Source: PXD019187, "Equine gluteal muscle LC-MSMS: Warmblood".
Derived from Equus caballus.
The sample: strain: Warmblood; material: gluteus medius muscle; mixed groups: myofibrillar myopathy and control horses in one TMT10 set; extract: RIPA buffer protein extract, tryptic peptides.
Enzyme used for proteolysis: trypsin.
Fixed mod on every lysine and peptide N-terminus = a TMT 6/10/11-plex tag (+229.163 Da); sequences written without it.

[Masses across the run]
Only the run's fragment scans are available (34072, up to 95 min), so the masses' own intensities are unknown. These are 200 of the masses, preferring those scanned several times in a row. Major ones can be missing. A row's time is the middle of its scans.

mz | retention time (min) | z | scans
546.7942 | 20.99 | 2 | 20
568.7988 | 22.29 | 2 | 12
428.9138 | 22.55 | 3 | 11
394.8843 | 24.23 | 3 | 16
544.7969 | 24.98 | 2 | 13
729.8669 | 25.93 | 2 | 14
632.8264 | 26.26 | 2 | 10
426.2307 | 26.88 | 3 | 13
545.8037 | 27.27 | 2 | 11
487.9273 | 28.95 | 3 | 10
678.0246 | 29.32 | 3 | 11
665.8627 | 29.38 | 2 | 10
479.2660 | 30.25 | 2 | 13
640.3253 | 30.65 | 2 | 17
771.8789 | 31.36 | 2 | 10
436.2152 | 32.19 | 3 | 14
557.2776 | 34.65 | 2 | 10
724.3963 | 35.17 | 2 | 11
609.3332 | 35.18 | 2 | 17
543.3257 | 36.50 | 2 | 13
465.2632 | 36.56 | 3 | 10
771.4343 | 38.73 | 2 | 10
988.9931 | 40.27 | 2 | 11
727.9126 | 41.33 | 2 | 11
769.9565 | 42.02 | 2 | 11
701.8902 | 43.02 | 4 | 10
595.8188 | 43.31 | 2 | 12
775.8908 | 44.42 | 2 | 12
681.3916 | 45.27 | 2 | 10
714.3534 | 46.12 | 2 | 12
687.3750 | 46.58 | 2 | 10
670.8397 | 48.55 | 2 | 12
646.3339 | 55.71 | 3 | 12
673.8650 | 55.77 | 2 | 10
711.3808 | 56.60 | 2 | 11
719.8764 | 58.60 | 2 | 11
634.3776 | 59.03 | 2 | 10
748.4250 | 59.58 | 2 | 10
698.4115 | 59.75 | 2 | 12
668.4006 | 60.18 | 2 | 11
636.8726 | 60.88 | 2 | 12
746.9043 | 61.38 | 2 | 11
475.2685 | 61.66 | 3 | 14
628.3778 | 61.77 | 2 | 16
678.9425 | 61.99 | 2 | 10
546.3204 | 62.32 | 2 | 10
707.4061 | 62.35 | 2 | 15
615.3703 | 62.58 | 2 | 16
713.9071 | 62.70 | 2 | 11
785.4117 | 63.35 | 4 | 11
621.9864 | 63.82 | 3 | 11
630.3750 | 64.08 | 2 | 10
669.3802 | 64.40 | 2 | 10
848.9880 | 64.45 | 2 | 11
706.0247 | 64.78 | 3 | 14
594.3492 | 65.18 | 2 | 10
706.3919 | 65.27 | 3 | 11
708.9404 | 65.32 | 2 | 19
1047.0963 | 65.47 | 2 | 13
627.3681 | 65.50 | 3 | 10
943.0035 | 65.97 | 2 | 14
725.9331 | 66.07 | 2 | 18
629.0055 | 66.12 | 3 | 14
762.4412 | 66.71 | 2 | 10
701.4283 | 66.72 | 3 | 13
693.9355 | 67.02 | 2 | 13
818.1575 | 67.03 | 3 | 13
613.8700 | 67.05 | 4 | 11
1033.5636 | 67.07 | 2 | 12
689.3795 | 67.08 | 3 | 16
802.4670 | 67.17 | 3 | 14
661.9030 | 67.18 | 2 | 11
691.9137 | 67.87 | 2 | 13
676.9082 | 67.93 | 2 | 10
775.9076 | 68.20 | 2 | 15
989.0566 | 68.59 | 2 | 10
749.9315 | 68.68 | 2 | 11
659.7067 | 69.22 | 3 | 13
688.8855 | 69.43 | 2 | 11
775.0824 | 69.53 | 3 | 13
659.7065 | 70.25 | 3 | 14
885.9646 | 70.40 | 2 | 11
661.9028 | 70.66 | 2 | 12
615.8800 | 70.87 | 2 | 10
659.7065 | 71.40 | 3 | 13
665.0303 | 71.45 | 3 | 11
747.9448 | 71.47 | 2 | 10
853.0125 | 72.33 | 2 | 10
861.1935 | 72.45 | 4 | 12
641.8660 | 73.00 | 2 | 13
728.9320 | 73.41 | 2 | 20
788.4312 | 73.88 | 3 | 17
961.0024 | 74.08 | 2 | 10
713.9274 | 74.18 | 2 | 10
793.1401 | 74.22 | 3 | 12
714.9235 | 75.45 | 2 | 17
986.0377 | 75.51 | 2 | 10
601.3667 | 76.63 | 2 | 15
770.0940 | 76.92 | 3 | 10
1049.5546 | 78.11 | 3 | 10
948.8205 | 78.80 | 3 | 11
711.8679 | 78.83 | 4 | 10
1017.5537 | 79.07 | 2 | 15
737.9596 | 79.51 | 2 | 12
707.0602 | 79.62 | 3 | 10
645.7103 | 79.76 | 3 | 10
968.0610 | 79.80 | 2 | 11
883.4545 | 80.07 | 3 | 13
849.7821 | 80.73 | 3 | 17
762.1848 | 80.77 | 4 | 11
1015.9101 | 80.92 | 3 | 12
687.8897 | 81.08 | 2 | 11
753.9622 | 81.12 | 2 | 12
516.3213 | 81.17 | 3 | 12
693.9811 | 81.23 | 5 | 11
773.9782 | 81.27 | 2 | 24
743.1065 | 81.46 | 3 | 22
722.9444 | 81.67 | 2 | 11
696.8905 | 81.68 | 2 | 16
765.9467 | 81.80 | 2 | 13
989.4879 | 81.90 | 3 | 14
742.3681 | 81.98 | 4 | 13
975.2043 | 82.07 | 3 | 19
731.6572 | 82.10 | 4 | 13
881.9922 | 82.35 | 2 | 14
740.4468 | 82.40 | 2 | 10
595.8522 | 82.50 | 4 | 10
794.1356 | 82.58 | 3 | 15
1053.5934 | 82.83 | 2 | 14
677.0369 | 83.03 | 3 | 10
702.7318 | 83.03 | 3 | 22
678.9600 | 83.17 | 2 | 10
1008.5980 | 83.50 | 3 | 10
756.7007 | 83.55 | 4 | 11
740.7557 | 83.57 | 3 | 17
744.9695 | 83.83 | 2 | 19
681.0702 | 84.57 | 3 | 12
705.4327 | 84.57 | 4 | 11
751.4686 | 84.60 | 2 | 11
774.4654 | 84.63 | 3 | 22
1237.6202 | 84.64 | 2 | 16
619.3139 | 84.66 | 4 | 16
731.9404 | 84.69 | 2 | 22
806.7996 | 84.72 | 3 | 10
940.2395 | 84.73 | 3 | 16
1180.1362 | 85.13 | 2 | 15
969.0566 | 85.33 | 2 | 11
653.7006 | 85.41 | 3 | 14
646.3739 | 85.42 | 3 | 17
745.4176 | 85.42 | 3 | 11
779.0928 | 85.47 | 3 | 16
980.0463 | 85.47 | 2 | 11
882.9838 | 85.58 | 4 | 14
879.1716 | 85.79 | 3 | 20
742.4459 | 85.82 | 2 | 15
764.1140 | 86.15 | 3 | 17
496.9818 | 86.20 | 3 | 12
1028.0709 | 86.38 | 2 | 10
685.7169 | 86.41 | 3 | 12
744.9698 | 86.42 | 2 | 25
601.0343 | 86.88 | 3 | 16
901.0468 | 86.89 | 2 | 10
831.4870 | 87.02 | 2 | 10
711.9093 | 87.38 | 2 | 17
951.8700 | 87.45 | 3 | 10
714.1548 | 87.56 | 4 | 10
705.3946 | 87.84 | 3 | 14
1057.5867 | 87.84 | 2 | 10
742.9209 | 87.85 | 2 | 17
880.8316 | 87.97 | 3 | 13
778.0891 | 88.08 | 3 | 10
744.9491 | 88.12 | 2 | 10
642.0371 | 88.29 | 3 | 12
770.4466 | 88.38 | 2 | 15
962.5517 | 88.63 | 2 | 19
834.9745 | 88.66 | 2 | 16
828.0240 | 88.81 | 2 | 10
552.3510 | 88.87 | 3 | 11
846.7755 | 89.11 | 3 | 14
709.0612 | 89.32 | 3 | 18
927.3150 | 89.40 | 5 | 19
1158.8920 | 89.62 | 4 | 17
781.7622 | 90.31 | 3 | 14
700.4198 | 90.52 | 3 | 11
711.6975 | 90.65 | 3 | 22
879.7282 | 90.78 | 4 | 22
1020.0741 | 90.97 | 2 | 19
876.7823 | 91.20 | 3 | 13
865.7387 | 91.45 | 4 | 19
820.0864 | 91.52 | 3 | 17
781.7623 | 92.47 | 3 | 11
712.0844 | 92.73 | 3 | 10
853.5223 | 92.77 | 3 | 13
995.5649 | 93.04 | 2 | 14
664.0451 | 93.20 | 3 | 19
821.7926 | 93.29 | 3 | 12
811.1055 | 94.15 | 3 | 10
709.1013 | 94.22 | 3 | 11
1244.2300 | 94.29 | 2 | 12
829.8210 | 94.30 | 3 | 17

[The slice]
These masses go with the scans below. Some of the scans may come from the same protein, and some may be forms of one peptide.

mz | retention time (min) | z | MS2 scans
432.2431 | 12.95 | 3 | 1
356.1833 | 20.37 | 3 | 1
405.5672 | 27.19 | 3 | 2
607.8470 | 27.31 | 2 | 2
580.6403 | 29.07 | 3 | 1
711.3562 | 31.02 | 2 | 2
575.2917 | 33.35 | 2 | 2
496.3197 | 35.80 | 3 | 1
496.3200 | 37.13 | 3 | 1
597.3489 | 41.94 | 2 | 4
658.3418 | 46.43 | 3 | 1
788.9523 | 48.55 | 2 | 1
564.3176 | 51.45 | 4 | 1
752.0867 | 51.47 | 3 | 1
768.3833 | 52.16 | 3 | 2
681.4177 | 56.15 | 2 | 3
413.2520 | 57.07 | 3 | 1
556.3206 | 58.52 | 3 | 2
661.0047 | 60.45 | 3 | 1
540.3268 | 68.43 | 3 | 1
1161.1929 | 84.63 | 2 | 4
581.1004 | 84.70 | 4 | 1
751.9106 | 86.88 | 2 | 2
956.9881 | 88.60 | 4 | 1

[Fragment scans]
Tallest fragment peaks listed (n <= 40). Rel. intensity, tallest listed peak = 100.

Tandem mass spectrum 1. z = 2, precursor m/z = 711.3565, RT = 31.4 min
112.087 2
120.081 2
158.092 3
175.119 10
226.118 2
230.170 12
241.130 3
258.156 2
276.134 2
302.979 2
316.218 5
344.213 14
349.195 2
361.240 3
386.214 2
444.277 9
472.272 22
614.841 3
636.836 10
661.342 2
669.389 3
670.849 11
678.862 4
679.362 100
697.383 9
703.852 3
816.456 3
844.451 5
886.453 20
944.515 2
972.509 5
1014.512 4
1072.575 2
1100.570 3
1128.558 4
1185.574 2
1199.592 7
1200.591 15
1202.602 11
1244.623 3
Assigned peaks: 679.36 [precursor-CH4SO++] | 472.27 [b2+] | 886.45 [y7-CH4SO+] | 344.21 [b1+] | 230.17 [tag ion] | 175.12 [y1+] | 697.38 [b4+] | 444.28 [a2+] | 844.45 [b5+] | 972.51 [b6+] | 316.22 [a1+] | 1014.51 [y8-CH4SO+] | 816.46 [a5+] | 158.09 [y1-NH3+] | 1100.57 [b7+] | 669.39 [a4+] | 226.12 [internal-QP] | 386.21 [y3-CH4SO+] | 1072.58 [a7+] | 112.09 [immonium R-NH3] | 944.52 [a6+] | 120.08 [immonium F] | 661.34 [y5-CH4SO+] | 276.13 [internal-QF] | 258.16 [y2-CH4SO+]
Proposed sequence: NQPQFQQM[Oxidation]R [firm, 99%]
Protein: UV excision repair protein RAD23 (A0A9L0RPI3)

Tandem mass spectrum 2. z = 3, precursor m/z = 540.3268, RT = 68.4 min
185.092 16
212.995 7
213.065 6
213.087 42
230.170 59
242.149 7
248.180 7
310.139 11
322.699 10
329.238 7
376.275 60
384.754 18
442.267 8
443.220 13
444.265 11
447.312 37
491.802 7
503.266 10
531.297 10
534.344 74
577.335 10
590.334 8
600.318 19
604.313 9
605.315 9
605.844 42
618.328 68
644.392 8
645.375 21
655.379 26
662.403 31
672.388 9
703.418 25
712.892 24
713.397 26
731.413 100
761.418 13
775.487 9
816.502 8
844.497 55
Assigned peaks: 731.41 [b5+] | 534.34 [y3+] | 618.33 [b4+] | 376.28 [y1+] | 230.17 [tag ion] | 844.50 [b6+] | 447.31 [y2+] | 662.40 [y4+] | 713.40 [b5-H2O+] | 703.42 [a5+] | 645.38 [y4-NH3+] | 600.32 [b4-H2O+] | 444.27 [b2+] | 322.70 [y4-H2O++] | 531.30 [b3+] | 775.49 [y5+] | 590.33 [a4+] | 442.27 [internal-LLQS] | 816.50 [a6+] | 644.39 [y4-H2O+] | 242.15 [internal-LQ] | 329.24 [b1+]
Proposed sequence: VDSSLLLQSAK [firm, 99%]
Protein: Gamma-sarcoglycan (SGCG, F6WMD3)

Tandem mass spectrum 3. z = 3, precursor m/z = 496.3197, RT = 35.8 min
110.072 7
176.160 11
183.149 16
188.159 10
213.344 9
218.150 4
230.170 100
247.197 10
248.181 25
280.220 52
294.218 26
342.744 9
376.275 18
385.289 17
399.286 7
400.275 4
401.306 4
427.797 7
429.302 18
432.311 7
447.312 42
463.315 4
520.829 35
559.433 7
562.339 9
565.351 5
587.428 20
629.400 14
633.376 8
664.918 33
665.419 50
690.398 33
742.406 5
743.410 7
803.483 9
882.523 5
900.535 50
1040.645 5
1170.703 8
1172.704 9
Assigned peaks: 230.17 [tag ion] | 900.54 [y7+] | 447.31 [y2+] | 520.83 [b6++] | 690.40 [y5+] | 294.22 [b1++] | 587.43 [b1+] | 376.28 [y1+] | 429.30 [y2-H2O+] | 562.34 [y3+] | 803.48 [y6+] | 342.74 [b2++] | 633.38 [y4+] | 427.80 [b4++] | 399.29 [b3++] | 559.43 [a1+] | 882.52 [y7-H2O+] | 1040.65 [b6+] | 463.32 [b5++]
Proposed sequence: KPIGADAK [firm, 99%]
Protein: Four and a half LIM domains protein 1 (FHL1, A0A9L0S3Y0)

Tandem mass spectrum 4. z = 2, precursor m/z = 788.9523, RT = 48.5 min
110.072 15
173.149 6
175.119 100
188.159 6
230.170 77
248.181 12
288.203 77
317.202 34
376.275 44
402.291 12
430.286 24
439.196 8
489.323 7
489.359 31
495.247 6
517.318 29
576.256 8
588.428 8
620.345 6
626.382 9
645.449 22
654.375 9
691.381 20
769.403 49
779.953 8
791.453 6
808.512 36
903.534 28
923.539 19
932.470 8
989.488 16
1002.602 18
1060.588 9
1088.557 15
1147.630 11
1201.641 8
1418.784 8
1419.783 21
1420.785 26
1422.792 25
Assigned peaks: 230.17 [tag ion] | 769.40 [b5+] | 376.28 [y1+] | 808.51 [y5+] | 317.20 [b1+] | 489.36 [y2+] | 517.32 [b3+] | 430.29 [b2+] | 645.45 [y4+] | 923.54 [y6+] | 989.49 [b7+] | 110.07 [immonium H] | 1088.56 [b8+] | 402.29 [a2+] | 1147.63 [y8+] | 654.38 [b4+] | 626.38 [a4+] | 932.47 [b6+] | 779.95 [precursor-H2O++] | 1201.64 [b9+] | 588.43 [y3+] | 489.32 [a3+] | 495.25 [b7++]
Proposed sequence: SLSHDYGVLK [firm, 99%]
Protein: Peroxiredoxin-2 (PRDX2, F7BFT1)

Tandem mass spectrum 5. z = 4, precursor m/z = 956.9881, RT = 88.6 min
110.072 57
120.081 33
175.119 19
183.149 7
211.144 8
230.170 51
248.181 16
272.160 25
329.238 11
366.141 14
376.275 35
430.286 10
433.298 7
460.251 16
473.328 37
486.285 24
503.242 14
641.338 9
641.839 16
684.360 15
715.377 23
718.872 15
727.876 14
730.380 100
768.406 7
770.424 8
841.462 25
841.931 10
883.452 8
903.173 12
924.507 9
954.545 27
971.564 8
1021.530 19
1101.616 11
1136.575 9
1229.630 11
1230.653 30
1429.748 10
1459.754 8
Assigned peaks: 730.38 [y12++] | 110.07 [immonium H] | 230.17 [tag ion] | 120.08 [immonium F] | 1230.65 [b10+] | 954.55 [b8+] | 841.46 [b7+] | 486.29 [y8++] | 175.12 [y1+] | 1021.53 [y18++] | 460.25 [y4+] | 684.36 [b11++] | 718.87 [b12-H2O++] | 727.88 [b12++] | 329.24 [b1+] | 1229.63 [y22++] | 1101.62 [b9+] | 841.93 [b14++] | 430.29 [b2+] | 1136.58 [y20++] | 770.42 [b6+] | 1459.75 [y12+] | 883.45 [b15-H2O++] | 971.56 [y8+] | 211.14 [internal-PL] | 183.15 [internal-PL-CO] | 768.41 [b13-H2O++]
Proposed sequence: VTGPEGALFEHSVETPLVSADPFEDLRLESPTR [firm, 99%]
Protein: Gamma-sarcoglycan (SGCG, F6WMD3)

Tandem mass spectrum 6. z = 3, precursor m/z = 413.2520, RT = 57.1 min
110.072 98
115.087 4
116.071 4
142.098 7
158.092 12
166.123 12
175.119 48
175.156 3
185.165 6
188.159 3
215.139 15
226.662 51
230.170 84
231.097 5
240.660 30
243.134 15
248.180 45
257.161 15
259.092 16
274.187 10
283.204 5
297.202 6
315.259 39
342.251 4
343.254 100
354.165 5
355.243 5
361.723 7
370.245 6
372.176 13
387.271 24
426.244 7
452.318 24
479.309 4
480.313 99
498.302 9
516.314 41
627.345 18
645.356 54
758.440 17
Assigned peaks: 343.25 [b1+] | 480.31 [b2+] | 110.07 [immonium H] | 230.17 [tag ion] | 645.36 [y5+] | 175.12 [y1+] | 516.31 [y4+] | 315.26 [a1+] | 240.66 [b2++] | 387.27 [y3+] | 452.32 [a2+] | 627.35 [y5-H2O+] | 758.44 [y6+] | 259.09 [internal-EE] | 257.16 [y2-NH3+] | 243.13 [internal-LE] | 215.14 [internal-LE-CO] | 372.18 [internal-LEE] | 158.09 [y1-NH3+] | 274.19 [y2+] | 498.30 [y4-H2O+] | 361.72 [b4++] | 426.24 [b5++] | 297.20 [b3++] | 370.25 [y3-NH3+] | 354.17 [internal-LEE-H2O] | 231.10 [internal-EE-CO]
Proposed sequence: IHLEELVR [firm, 99%]
Protein: Xaa-Pro dipeptidase (PEPD, A0A9L0RR29)

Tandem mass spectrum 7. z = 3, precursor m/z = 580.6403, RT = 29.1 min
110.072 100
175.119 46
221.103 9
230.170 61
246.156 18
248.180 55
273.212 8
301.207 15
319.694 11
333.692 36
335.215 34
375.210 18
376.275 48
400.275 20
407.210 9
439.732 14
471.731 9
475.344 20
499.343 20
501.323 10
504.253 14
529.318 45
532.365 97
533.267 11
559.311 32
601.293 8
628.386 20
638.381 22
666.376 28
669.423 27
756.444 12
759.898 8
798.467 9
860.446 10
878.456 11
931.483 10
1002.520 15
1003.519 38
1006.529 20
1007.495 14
Assigned peaks: 110.07 [immonium H] | 532.37 [y3+] | 230.17 [tag ion] | 376.28 [y1+] | 529.32 [b3+] | 333.69 [b4++] | 335.22 [y4++] | 559.31 [precursor-CH4SO+++] | 666.38 [b4+] | 669.42 [y4+] | 638.38 [a4+] | 475.34 [y2+] | 400.28 [b2+] | 1007.50 [b7-CH4SO+] | 878.46 [b6-CH4SO+] | 501.32 [a3+] | 471.73 [b6++] | 798.47 [y5+] | 407.21 [b5++]
Proposed sequence: IGEHM[Oxidation]EEHGVK [firm, 99%]
Protein: Thioredoxin reductase 1, cytoplasmic (TXNRD1, A0A9L0S254)
Probably co-isolated: AVVEQTER (2+), giving 175.12 [y1+] | 499.34 [b3+] | 533.27 [y4+] | 628.39 [b4+] | 756.44 [b5+] | 860.45 [y7+]

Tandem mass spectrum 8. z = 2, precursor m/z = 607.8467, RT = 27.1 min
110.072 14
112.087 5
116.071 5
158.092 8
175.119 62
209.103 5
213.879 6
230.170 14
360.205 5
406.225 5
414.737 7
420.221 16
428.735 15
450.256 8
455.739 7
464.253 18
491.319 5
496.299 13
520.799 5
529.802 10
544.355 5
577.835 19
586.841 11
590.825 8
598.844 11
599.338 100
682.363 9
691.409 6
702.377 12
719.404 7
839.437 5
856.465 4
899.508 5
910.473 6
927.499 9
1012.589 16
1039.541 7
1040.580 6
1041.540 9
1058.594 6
Assigned peaks: 599.34 [precursor-NH3++] | 175.12 [y1+] | 464.25 [b6++] | 1012.59 [a7+] | 420.22 [b5-NH3++] | 428.74 [b5++] | 230.17 [tag ion] | 110.07 [immonium H] | 496.30 [y4+] | 702.38 [b4-NH3+] | 598.84 [precursor-H2O++] | 682.36 [y6+] | 927.50 [b6+] | 158.09 [y1-NH3+] | 719.40 [b4+] | 455.74 [b6-NH3++] | 691.41 [a4+] | 910.47 [b6-NH3+] | 1040.58 [b7+] | 520.80 [b7++] | 899.51 [a6+] | 360.21 [b4++] | 839.44 [b5-NH3+] | 112.09 [immonium R-NH3] | 209.10 [internal-HA] | 856.47 [b5+]
Proposed sequence: FRGEHALR [firm, 99%]
Protein: NADH dehydrogenase [ubiquinone] iron-sulfur protein 8, mitochondrial (NDUFS8, A0A9L0TR49)

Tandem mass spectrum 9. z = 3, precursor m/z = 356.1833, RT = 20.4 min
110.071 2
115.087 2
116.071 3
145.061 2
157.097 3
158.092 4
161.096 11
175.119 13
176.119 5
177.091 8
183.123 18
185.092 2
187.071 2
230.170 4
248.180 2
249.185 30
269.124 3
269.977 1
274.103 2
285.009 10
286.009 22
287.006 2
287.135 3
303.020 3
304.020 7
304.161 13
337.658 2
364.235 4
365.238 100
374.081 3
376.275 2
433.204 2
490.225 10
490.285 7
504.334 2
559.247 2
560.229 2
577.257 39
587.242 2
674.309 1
Assigned peaks: 365.24 [a1+] | 577.26 [y5+] | 304.16 [y2+] | 175.12 [y1+] | 490.23 [y4+] | 490.29 [b2+] | 230.17 [tag ion] | 158.09 [y1-NH3+] | 157.10 [internal-PS-CO] | 287.14 [y2-NH3+] | 337.66 [y6++] | 274.10 [internal-SGE] | 145.06 [internal-SG] | 185.09 [internal-PS] | 559.25 [y5-H2O+] | 560.23 [y5-NH3+] | 433.20 [y3+] | 187.07 [internal-GE] | 674.31 [y6+]
Proposed sequence: YPSGEER [firm, 99%]
Protein: NADH dehydrogenase [ubiquinone] iron-sulfur protein 8, mitochondrial (NDUFS8, A0A9L0TR49)

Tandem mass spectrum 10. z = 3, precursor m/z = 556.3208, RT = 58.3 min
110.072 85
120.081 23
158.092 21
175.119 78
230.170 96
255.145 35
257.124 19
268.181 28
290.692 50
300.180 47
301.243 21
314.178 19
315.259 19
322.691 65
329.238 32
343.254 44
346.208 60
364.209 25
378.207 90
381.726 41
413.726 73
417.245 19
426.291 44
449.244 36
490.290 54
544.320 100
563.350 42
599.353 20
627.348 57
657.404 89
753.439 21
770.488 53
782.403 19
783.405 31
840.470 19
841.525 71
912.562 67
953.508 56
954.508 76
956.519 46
Assigned peaks: 544.32 [y5+] | 230.17 [tag ion] | 378.21 [b4++] | 657.40 [y6+] | 110.07 [immonium H] | 175.12 [y1+] | 413.73 [b5++] | 841.53 [y8+] | 912.56 [y9+] | 627.35 [b3+] | 490.29 [b2+] | 770.49 [y7+] | 426.29 [b2-CH4SO+] | 343.25 [b1+] | 563.35 [b3-CH4SO+] | 449.24 [b6++] | 158.09 [y1-NH3+] | 599.35 [a3+] | 315.26 [a1+] | 257.12 [internal-GQA] | 314.18 [b3++]
Proposed sequence: LM[Oxidation]HQAALLGQALR [firm, 99%]
Protein: Thioredoxin reductase 1, cytoplasmic (TXNRD1, A0A9L0S254)

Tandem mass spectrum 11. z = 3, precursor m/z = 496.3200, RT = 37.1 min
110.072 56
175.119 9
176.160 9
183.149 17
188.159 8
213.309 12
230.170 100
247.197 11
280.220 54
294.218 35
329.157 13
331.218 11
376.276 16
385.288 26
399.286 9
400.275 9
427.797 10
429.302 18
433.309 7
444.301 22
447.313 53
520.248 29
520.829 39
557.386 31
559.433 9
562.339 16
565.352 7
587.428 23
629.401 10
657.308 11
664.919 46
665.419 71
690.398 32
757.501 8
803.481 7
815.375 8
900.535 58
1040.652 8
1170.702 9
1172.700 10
Same precursor as scan 3. The peaks in common include that scan's b6+, b6++, y1+, y2+, y3+, y5+, y6+ and y7+.
Assigned peaks: 230.17 [tag ion] | 900.54 [y7+] | 447.31 [y2+] | 520.83 [b6++] | 294.22 [b1++] | 690.40 [y5+] | 587.43 [b1+] | 429.30 [y2-H2O+] | 376.28 [y1+] | 562.34 [y3+] | 427.80 [b4++] | 399.29 [b3++] | 559.43 [a1+] | 1040.65 [b6+] | 803.48 [y6+]
Proposed sequence: KPIGADAK [firm, 99%]
Protein: Four and a half LIM domains protein 1 (FHL1, A0A9L0S3Y0)
Probably co-isolated: TILISAHGNSSR (3+), giving 175.12 [y1+] | 444.30 [b2+] | 520.25 [y5+] | 557.39 [b3+] | 657.31 [y6+] | 757.50 [b5+] | 815.38 [y8+]

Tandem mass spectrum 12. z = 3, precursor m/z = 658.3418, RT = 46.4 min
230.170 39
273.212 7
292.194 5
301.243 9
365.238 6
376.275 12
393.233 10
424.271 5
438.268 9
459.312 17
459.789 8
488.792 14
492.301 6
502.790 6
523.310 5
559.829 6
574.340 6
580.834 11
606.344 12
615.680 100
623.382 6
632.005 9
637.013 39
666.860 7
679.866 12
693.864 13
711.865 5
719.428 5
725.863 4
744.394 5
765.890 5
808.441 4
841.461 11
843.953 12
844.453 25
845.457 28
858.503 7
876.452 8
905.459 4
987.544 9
Assigned peaks: 637.01 [precursor-CH4SO+++] | 230.17 [tag ion] | 459.31 [y2-CH4SO+] | 606.34 [b3+] | 376.28 [y1+] | 393.23 [b1+] | 438.27 [b5++] | 987.54 [b6-NH3+] | 858.50 [b5-NH3+] | 502.79 [b6++] | 492.30 [b2+] | 574.34 [y3-CH4SO+] | 365.24 [a1+] | 523.31 [y2+] | 719.43 [b4+] | 905.46 [y6-CH4SO+] | 725.86 [b10++]
Proposed sequence: YVNLREPSM[Oxidation]DM[Oxidation]K [firm, 99%]
Protein: NADH dehydrogenase [ubiquinone] iron-sulfur protein 8, mitochondrial (NDUFS8, A0A9L0TR49)

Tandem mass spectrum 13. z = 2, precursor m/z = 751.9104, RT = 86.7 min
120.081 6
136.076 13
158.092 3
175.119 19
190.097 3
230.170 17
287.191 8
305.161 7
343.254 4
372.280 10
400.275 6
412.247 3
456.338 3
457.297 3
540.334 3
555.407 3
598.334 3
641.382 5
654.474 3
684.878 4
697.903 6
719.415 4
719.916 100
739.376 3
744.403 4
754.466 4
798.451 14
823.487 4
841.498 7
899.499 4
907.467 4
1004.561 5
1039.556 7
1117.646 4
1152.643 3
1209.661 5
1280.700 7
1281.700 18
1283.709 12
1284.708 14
Assigned peaks: 719.92 [precursor-CH4SO++] | 175.12 [y1+] | 230.17 [tag ion] | 798.45 [y6+] | 136.08 [immonium Y] | 372.28 [a2+] | 287.19 [b1+] | 305.16 [y2-NH3+] | 841.50 [b7-CH4SO+] | 1039.56 [y9-CH4SO+] | 120.08 [immonium F] | 400.28 [b2+] | 1004.56 [b8-CH4SO+] | 641.38 [b5-CH4SO+] | 899.50 [y7+] | 1117.65 [b9-CH4SO+] | 754.47 [b6-CH4SO+] | 158.09 [y1-NH3+] | 457.30 [b3+] | 540.33 [b4-CH4SO+] | 1152.64 [y10-CH4SO+] | 598.33 [y4+]
Proposed sequence: GLGM[Oxidation]TLSYLFR [firm, 99%]
Protein: NADH dehydrogenase [ubiquinone] iron-sulfur protein 8, mitochondrial (NDUFS8, A0A9L0TR49)

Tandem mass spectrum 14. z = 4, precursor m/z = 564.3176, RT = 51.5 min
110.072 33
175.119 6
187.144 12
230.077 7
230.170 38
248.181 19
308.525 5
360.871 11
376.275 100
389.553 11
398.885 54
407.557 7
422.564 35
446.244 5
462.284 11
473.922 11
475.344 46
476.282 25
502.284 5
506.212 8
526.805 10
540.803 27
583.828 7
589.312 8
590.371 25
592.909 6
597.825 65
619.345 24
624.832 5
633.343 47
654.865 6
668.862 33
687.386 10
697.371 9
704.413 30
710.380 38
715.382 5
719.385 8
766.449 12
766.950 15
Assigned peaks: 376.28 [y1+] | 597.83 [b8++] | 398.89 [b8+++] | 633.34 [b9++] | 475.34 [y2+] | 230.17 [tag ion] | 710.38 [b11-H2O++] | 422.56 [b9+++] | 110.07 [immonium H] | 668.86 [b10++] | 704.41 [y4+] | 540.80 [b7++] | 590.37 [y3+] | 476.28 [b6++] | 360.87 [b7+++] | 687.39 [y4-NH3+] | 589.31 [b8-NH3++] | 719.39 [b11++] | 230.08 [internal-ND] | 624.83 [b9-NH3++] | 446.24 [b10+++]
Proposed sequence: RDLLSHENAATLNDVK [firm, 99%]
Protein: Calcium uniporter protein (MCU, A0A9L0TGB2)

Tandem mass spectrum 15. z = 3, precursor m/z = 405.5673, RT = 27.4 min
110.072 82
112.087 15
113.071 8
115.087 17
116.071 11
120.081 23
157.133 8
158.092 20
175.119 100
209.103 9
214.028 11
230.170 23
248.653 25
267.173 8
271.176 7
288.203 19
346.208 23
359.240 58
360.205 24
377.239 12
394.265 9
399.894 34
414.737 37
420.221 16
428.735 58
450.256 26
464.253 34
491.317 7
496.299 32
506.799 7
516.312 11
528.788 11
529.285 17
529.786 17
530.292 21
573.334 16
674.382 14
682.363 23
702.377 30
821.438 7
The same neutral mass as scan 8, at another charge and at about the same time. The peaks in common include scan 8's b4++, b5++, b6++, y1+, y4+ and y6+.
Assigned peaks: 175.12 [y1+] | 110.07 [immonium H] | 428.74 [b5++] | 359.24 [y3+] | 464.25 [b6++] | 399.89 [precursor-NH3+++] | 496.30 [y4+] | 702.38 [b4-NH3+] | 248.65 [y4++] | 360.21 [b4++] | 120.08 [immonium F] | 682.36 [y6+] | 230.17 [tag ion] | 158.09 [y1-NH3+] | 288.20 [y2+] | 573.33 [b3-NH3+] | 420.22 [b5-NH3++] | 112.09 [immonium R-NH3] | 377.24 [b1+] | 516.31 [b2-NH3+] | 209.10 [internal-HA] | 267.17 [b2++] | 271.18 [y2-NH3+] | 821.44 [y7-NH3+]
Proposed sequence: FRGEHALR [firm, 99%]
Protein: NADH dehydrogenase [ubiquinone] iron-sulfur protein 8, mitochondrial (NDUFS8, A0A9L0TR49)

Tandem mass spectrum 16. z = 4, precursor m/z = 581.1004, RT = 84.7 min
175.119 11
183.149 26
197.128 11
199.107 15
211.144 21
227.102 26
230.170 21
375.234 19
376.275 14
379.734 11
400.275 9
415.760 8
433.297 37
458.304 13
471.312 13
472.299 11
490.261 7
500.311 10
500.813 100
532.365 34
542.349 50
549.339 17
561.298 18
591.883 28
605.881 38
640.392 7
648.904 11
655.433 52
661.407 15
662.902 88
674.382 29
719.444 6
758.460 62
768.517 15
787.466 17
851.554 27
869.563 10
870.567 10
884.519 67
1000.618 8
Assigned peaks: 500.81 [b6++] | 662.90 [b9++] | 884.52 [y8+] | 605.88 [b8++] | 674.38 [y6+] | 183.15 [internal-PL-CO] | 211.14 [internal-PL] | 230.17 [tag ion] | 375.23 [y3+] | 561.30 [y5+] | 787.47 [y7+] | 549.34 [b7++] | 175.12 [y1+] | 472.30 [b5++] | 1000.62 [b6+] | 415.76 [b4++] | 490.26 [y4+] | 719.44 [b10++]
Proposed sequence: KEGGLGPLNIPLLADVTR [firm, 99%]
Protein: Peroxiredoxin-2 (PRDX2, F7BFT1)
Probably co-isolated: AVAALLTIPEVGK (3+), giving 376.28 [y1+] | 400.28 [b2+] | 433.30 [y2+] | 471.31 [b3+] | 532.37 [y3+] | 542.35 [b4+] | 655.43 [b5+] | 661.41 [y4+] | 758.46 [y5+] | 768.52 [b6+] | 869.56 [b7+]

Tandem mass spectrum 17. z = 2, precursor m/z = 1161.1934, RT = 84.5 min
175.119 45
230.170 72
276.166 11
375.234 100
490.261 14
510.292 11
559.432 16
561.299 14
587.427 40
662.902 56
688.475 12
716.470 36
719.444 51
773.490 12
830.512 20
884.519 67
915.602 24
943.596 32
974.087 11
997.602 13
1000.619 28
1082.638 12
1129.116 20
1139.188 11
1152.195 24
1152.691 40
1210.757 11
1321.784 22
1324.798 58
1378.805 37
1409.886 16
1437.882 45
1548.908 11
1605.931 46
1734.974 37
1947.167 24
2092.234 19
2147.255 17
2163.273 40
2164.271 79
Same neutral mass as scan 16, in a different charge state and at about the same time. The peaks in common include scan 16's b6+, b9++, b10++, y1+, y3+, y4+, y5+ and y8+.
Assigned peaks: 375.23 [y3+] | 230.17 [tag ion] | 884.52 [y8+] | 1324.80 [b9+] | 662.90 [b9++] | 719.44 [b10++] | 1605.93 [y16+] | 1437.88 [b10+] | 175.12 [y1+] | 1152.69 [precursor-NH3++] | 587.43 [b1+] | 1378.81 [y13+] | 1734.97 [y17+] | 716.47 [b2+] | 943.60 [b5+] | 1000.62 [b6+] | 1152.20 [precursor-H2O++] | 915.60 [a5+] | 1947.17 [b15+] | 1321.78 [y12+] | 830.51 [b4+] | 559.43 [a1+] | 1409.89 [a10+] | 490.26 [y4+] | 561.30 [y5+] | 997.60 [y9+] | 688.48 [a2+] | 773.49 [b3+] | 974.09 [b15++] | 1210.76 [b8+] | 510.29 [internal-PLLAD] | 276.17 [y2+] | 1548.91 [y15+]
Proposed sequence: KEGGLGPLNIPLLADVTR [firm, 99%]
Protein: Peroxiredoxin-2 (PRDX2, F7BFT1)

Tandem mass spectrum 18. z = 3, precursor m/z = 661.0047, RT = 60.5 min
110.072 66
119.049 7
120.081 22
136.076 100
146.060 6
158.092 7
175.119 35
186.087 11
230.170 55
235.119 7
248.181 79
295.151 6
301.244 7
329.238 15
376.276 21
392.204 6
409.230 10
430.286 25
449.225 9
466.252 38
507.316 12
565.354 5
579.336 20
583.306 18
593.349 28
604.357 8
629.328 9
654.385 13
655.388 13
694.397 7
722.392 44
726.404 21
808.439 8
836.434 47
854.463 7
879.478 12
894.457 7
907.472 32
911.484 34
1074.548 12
Assigned peaks: 136.08 [immonium Y] | 110.07 [immonium H] | 230.17 [tag ion] | 836.43 [b5+] | 722.39 [b4+] | 466.25 [y4+] | 175.12 [y1+] | 911.48 [y8+] | 907.47 [b6+] | 593.35 [b3+] | 430.29 [b2+] | 120.08 [immonium F] | 726.40 [y6+] | 579.34 [y5+] | 329.24 [b1+] | 879.48 [a6+] | 1074.55 [y9+] | 186.09 [internal-NA] | 409.23 [y3+] | 449.23 [y4-NH3+] | 808.44 [a5+] | 301.24 [a1+] | 894.46 [y8-NH3+] | 158.09 [y1-NH3+] | 694.40 [a4+] | 235.12 [internal-PH] | 854.46 [y7+] | 392.20 [y3-NH3+] | 295.15 [y2-NH3+] | 565.35 [a3+]
Proposed sequence: VTYENAYGQFIGPHR [firm, 99%]
Protein: Thioredoxin reductase 1, cytoplasmic (TXNRD1, A0A9L0S254)

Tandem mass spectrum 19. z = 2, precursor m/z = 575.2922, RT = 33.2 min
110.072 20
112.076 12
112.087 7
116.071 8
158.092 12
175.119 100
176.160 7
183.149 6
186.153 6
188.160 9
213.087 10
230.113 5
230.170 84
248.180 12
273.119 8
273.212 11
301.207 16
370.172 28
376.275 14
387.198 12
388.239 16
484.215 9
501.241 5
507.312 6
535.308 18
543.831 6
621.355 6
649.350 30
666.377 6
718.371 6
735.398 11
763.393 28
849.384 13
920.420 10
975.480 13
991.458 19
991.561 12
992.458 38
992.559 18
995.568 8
Assigned peaks: 175.12 [y1+] | 230.17 [tag ion] | 649.35 [b4+] | 370.17 [y3-NH3+] | 763.39 [b5+] | 535.31 [b3+] | 388.24 [b2+] | 301.21 [b1+] | 849.38 [y7+] | 975.48 [b7+] | 387.20 [y3+] | 158.09 [y1-NH3+] | 735.40 [a5+] | 273.21 [a1+] | 213.09 [internal-PD] | 484.22 [y4-NH3+] | 273.12 [y2-NH3+] | 112.09 [immonium R-NH3] | 621.36 [a4+] | 507.31 [a3+] | 501.24 [y4+]
Proposed sequence: ASFNNPDR [firm, 99%]
Protein: UV excision repair protein RAD23 (A0A9L0RPI3)

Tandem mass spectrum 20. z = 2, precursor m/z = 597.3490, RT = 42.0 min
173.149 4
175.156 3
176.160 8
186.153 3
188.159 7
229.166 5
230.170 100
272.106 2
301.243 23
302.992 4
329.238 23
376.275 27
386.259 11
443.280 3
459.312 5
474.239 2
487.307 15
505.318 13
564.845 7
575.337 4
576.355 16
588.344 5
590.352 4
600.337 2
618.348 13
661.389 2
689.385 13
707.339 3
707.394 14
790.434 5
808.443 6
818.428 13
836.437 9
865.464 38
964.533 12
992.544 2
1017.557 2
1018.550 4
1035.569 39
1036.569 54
Assigned peaks: 230.17 [tag ion] | 865.46 [y6+] | 376.28 [y1+] | 301.24 [a1+] | 329.24 [b1+] | 576.36 [y3+] | 487.31 [b3+] | 707.39 [y4+] | 505.32 [y2+] | 818.43 [b6+] | 618.35 [b4+] | 689.39 [b5+] | 386.26 [b2+] | 808.44 [y5+] | 588.34 [precursor-H2O++] | 790.43 [y5-H2O+] | 459.31 [a3+] | 590.35 [a4+] | 661.39 [a5+] | 600.34 [b4-H2O+]
Proposed sequence: VGTMAEK [firm, 99%]
Protein: Four and a half LIM domains protein 1 (FHL1, A0A9L0S3Y0)

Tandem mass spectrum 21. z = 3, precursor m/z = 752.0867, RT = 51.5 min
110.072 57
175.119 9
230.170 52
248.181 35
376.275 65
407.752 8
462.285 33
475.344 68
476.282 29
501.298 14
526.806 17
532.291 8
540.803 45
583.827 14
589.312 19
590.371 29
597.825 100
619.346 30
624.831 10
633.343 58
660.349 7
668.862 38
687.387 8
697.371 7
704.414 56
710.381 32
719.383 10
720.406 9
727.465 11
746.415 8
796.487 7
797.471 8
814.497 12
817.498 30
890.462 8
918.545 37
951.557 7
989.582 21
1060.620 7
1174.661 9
Same neutral mass as scan 14, at another charge and at about the same time. Recurring here: scan 14's b8++, b9++, b10++, b11++, y1+, y2+, y3+ and y4+.
Assigned peaks: 597.83 [b8++] | 475.34 [y2+] | 376.28 [y1+] | 633.34 [b9++] | 110.07 [immonium H] | 704.41 [y4+] | 230.17 [tag ion] | 540.80 [b7++] | 668.86 [b10++] | 918.55 [y6+] | 710.38 [b11-H2O++] | 817.50 [y5+] | 590.37 [y3+] | 476.28 [b6++] | 989.58 [y7+] | 589.31 [b8-NH3++] | 501.30 [b2+] | 814.50 [b5+] | 727.47 [b4+] | 624.83 [b9-NH3++] | 719.38 [b11++] | 1174.66 [y9+] | 890.46 [b14++] | 746.42 [precursor-NH3+++] | 687.39 [y4-NH3+] | 797.47 [b5-NH3+] | 532.29 [b7-NH3++] | 407.75 [b5++] | 1060.62 [y8+] | 660.35 [b10-NH3++] | 796.49 [b5-H2O+] | 951.56 [b6+]
Proposed sequence: RDLLSHENAATLNDVK [firm, 99%]
Protein: Calcium uniporter protein (MCU, A0A9L0TGB2)

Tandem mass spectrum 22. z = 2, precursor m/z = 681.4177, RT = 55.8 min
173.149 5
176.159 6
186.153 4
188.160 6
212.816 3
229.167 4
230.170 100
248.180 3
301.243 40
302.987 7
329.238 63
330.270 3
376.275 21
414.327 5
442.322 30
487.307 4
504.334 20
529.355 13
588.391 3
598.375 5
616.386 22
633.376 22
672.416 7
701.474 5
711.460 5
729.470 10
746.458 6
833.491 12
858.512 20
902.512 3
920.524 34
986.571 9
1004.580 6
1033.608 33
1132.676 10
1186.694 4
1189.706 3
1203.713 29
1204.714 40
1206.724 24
Assigned peaks: 230.17 [tag ion] | 329.24 [b1+] | 301.24 [a1+] | 920.52 [y6+] | 1033.61 [y7+] | 442.32 [b2+] | 633.38 [y3+] | 616.39 [b4+] | 376.28 [y1+] | 504.33 [y2+] | 858.51 [b6+] | 529.36 [b3+] | 833.49 [y5+] | 729.47 [b5+] | 986.57 [b7+] | 672.42 [precursor-H2O++] | 746.46 [y4+] | 711.46 [b5-H2O+] | 598.38 [b4-H2O+] | 414.33 [a2+] | 701.47 [a5+] | 487.31 [y2-NH3+] | 902.51 [y6-H2O+] | 588.39 [a4+]
Proposed sequence: VISSIEQK [good, 85%] / VLSSIEQK [speculative, 10%]
The I/L forms fit the peaks equally well.
Protein: Tyrosine 3-monooxygenase/tryptophan 5-monooxygenase activation protein gamma (YWHAG, F6ZFH9)

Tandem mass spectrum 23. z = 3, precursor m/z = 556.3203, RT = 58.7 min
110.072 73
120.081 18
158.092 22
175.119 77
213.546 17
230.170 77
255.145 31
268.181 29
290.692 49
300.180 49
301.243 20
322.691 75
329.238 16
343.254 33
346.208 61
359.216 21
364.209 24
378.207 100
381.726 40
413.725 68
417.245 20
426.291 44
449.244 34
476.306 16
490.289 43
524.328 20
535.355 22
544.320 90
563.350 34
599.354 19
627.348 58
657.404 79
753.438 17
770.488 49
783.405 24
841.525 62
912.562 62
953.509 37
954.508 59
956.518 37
Same precursor as scan 10 and at about the same time. Recurring here: scan 10's b5++, b6++, y1+, y5+, y6+, y7+, y8+ and y9+.
Assigned peaks: 378.21 [b4++] | 544.32 [y5+] | 657.40 [y6+] | 175.12 [y1+] | 230.17 [tag ion] | 110.07 [immonium H] | 413.73 [b5++] | 841.53 [y8+] | 912.56 [y9+] | 627.35 [b3+] | 770.49 [y7+] | 426.29 [b2-CH4SO+] | 490.29 [b2+] | 563.35 [b3-CH4SO+] | 449.24 [b6++] | 343.25 [b1+] | 158.09 [y1-NH3+] | 599.35 [a3+]
Proposed sequence: LM[Oxidation]HQAALLGQALR [firm, 99%]
Protein: Thioredoxin reductase 1, cytoplasmic (TXNRD1, A0A9L0S254)

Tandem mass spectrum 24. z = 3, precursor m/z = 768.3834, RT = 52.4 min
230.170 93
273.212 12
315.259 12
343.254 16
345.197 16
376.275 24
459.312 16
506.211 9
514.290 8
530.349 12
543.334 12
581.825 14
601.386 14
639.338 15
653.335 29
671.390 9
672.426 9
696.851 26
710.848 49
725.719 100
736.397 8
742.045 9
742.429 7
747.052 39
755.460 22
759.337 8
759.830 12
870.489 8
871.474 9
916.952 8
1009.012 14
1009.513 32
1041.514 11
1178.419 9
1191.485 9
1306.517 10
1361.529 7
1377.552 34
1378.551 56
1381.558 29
Assigned peaks: 230.17 [tag ion] | 710.85 [b10++] | 747.05 [precursor-CH4SO+++] | 653.34 [b9++] | 376.28 [y1+] | 459.31 [y2-CH4SO+] | 343.25 [b1+] | 601.39 [y4-CH4SO+] | 530.35 [y3-CH4SO+] | 543.33 [b3+] | 315.26 [a1+] | 672.43 [y5-CH4SO+] | 871.47 [b6+] | 671.39 [b4+] | 514.29 [b7++] | 742.43 [b5+]
Proposed sequence: LAEQAERYDDM[Oxidation]AAAM[Oxidation]K [firm, 99%]
Protein: Tyrosine 3-monooxygenase/tryptophan 5-monooxygenase activation protein gamma (YWHAG, F6ZFH9)

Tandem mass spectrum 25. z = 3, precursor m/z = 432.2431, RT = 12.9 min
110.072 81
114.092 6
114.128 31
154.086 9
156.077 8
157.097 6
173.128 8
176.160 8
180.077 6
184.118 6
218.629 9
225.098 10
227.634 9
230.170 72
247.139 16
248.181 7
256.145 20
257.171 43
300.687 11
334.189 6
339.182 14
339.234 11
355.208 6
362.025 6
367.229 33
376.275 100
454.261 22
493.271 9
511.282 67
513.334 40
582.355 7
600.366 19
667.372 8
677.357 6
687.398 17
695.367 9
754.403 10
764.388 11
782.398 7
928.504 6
Assigned peaks: 376.28 [y1+] | 110.07 [immonium H] | 230.17 [tag ion] | 511.28 [b3+] | 257.17 [y2++] | 513.33 [y2+] | 367.23 [b1+] | 454.26 [b2+] | 256.15 [b3++] | 600.37 [y3+] | 687.40 [y4+] | 247.14 [b3-H2O++] | 339.18 [b5-H2O++] | 300.69 [y3++] | 339.23 [a1+] | 764.39 [b6-H2O+] | 225.10 [internal-SH] | 754.40 [a6+] | 493.27 [b3-H2O+] | 695.37 [b5+] | 218.63 [b2-H2O++] | 227.63 [b2++] | 667.37 [a5+] | 582.36 [y3-H2O+] | 782.40 [b6+] | 677.36 [b5-H2O+] | 928.50 [y7+] | 184.12 [b1++]
Proposed sequence: HSGPSSHK [firm, 99%]
Protein: Four and a half LIM domains protein 1 (FHL1, A0A9L0S3Y0)

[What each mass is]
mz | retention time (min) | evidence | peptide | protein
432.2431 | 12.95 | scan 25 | HSGPSSHK | FHL1
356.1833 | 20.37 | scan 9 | YPSGEER | NDUFS8
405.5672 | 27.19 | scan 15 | FRGEHALR | NDUFS8
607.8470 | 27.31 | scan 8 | FRGEHALR | NDUFS8
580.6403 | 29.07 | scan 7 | IGEHM[Oxidation]EEHGVK | TXNRD1
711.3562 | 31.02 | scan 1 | NQPQFQQM[Oxidation]R | UV excision repair protein RAD23 (A0A9L0RPI3)
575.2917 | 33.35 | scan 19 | ASFNNPDR | UV excision repair protein RAD23 (A0A9L0RPI3)
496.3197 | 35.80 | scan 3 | KPIGADAK | FHL1
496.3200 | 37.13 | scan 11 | KPIGADAK | FHL1
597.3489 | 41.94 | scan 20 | VGTMAEK | FHL1
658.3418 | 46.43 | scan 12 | YVNLREPSM[Oxidation]DM[Oxidation]K | NDUFS8
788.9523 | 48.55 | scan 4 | SLSHDYGVLK | PRDX2
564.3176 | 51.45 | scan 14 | RDLLSHENAATLNDVK | MCU
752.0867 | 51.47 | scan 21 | RDLLSHENAATLNDVK | MCU
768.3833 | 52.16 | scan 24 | LAEQAERYDDM[Oxidation]AAAM[Oxidation]K | YWHAG
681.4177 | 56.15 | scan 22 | VISSIEQK | YWHAG
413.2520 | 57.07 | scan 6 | IHLEELVR | PEPD
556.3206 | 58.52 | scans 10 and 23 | LM[Oxidation]HQAALLGQALR | TXNRD1
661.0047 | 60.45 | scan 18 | VTYENAYGQFIGPHR | TXNRD1
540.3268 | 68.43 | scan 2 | VDSSLLLQSAK | SGCG
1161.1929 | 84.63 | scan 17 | KEGGLGPLNIPLLADVTR | PRDX2
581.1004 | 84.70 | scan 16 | KEGGLGPLNIPLLADVTR | PRDX2
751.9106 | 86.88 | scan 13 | GLGM[Oxidation]TLSYLFR | NDUFS8
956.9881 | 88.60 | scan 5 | VTGPEGALFEHSVETPLVSADPFEDLRLESPTR | SGCG

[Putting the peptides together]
- Scans 1 and 19: 2 peptides of UV excision repair protein RAD23 (A0A9L0RPI3). These scans cover residues 238-245 and 305-313 of its 433 residues.
- Scans 2 and 5: 2 peptides of Gamma-sarcoglycan (SGCG, F6WMD3). These scans cover residues 117-127 and 185-217 of its 309 residues.
- Scans 3, 11, 20 and 25: 3 peptides of Four and a half LIM domains protein 1 (FHL1, A0A9L0S3Y0). These scans cover residues 6-20 and 61-68 of its 296 residues.
- Scans 4, 16 and 17: 2 peptides of Peroxiredoxin-2 (PRDX2, F7BFT1). These scans cover residues 92-119 of its 230 residues.
- Scans 7, 10, 18 and 23: 3 peptides of Thioredoxin reductase 1, cytoplasmic (TXNRD1, A0A9L0S254). These scans cover residues 183-195, 239-253 and 350-360 of its 601 residues.
- Scans 8, 9, 12, 13 and 15: 4 peptides of NADH dehydrogenase [ubiquinone] iron-sulfur protein 8, mitochondrial (NDUFS8, A0A9L0TR49). These scans cover residues 38-49, 67-77, 95-102 and 104-110 of its 215 residues.
- Scans 22 and 24: 2 peptides of Tyrosine 3-monooxygenase/tryptophan 5-monooxygenase activation protein gamma (YWHAG, F6ZFH9). These scans cover residues 13-28 and 62-69 of its 247 residues.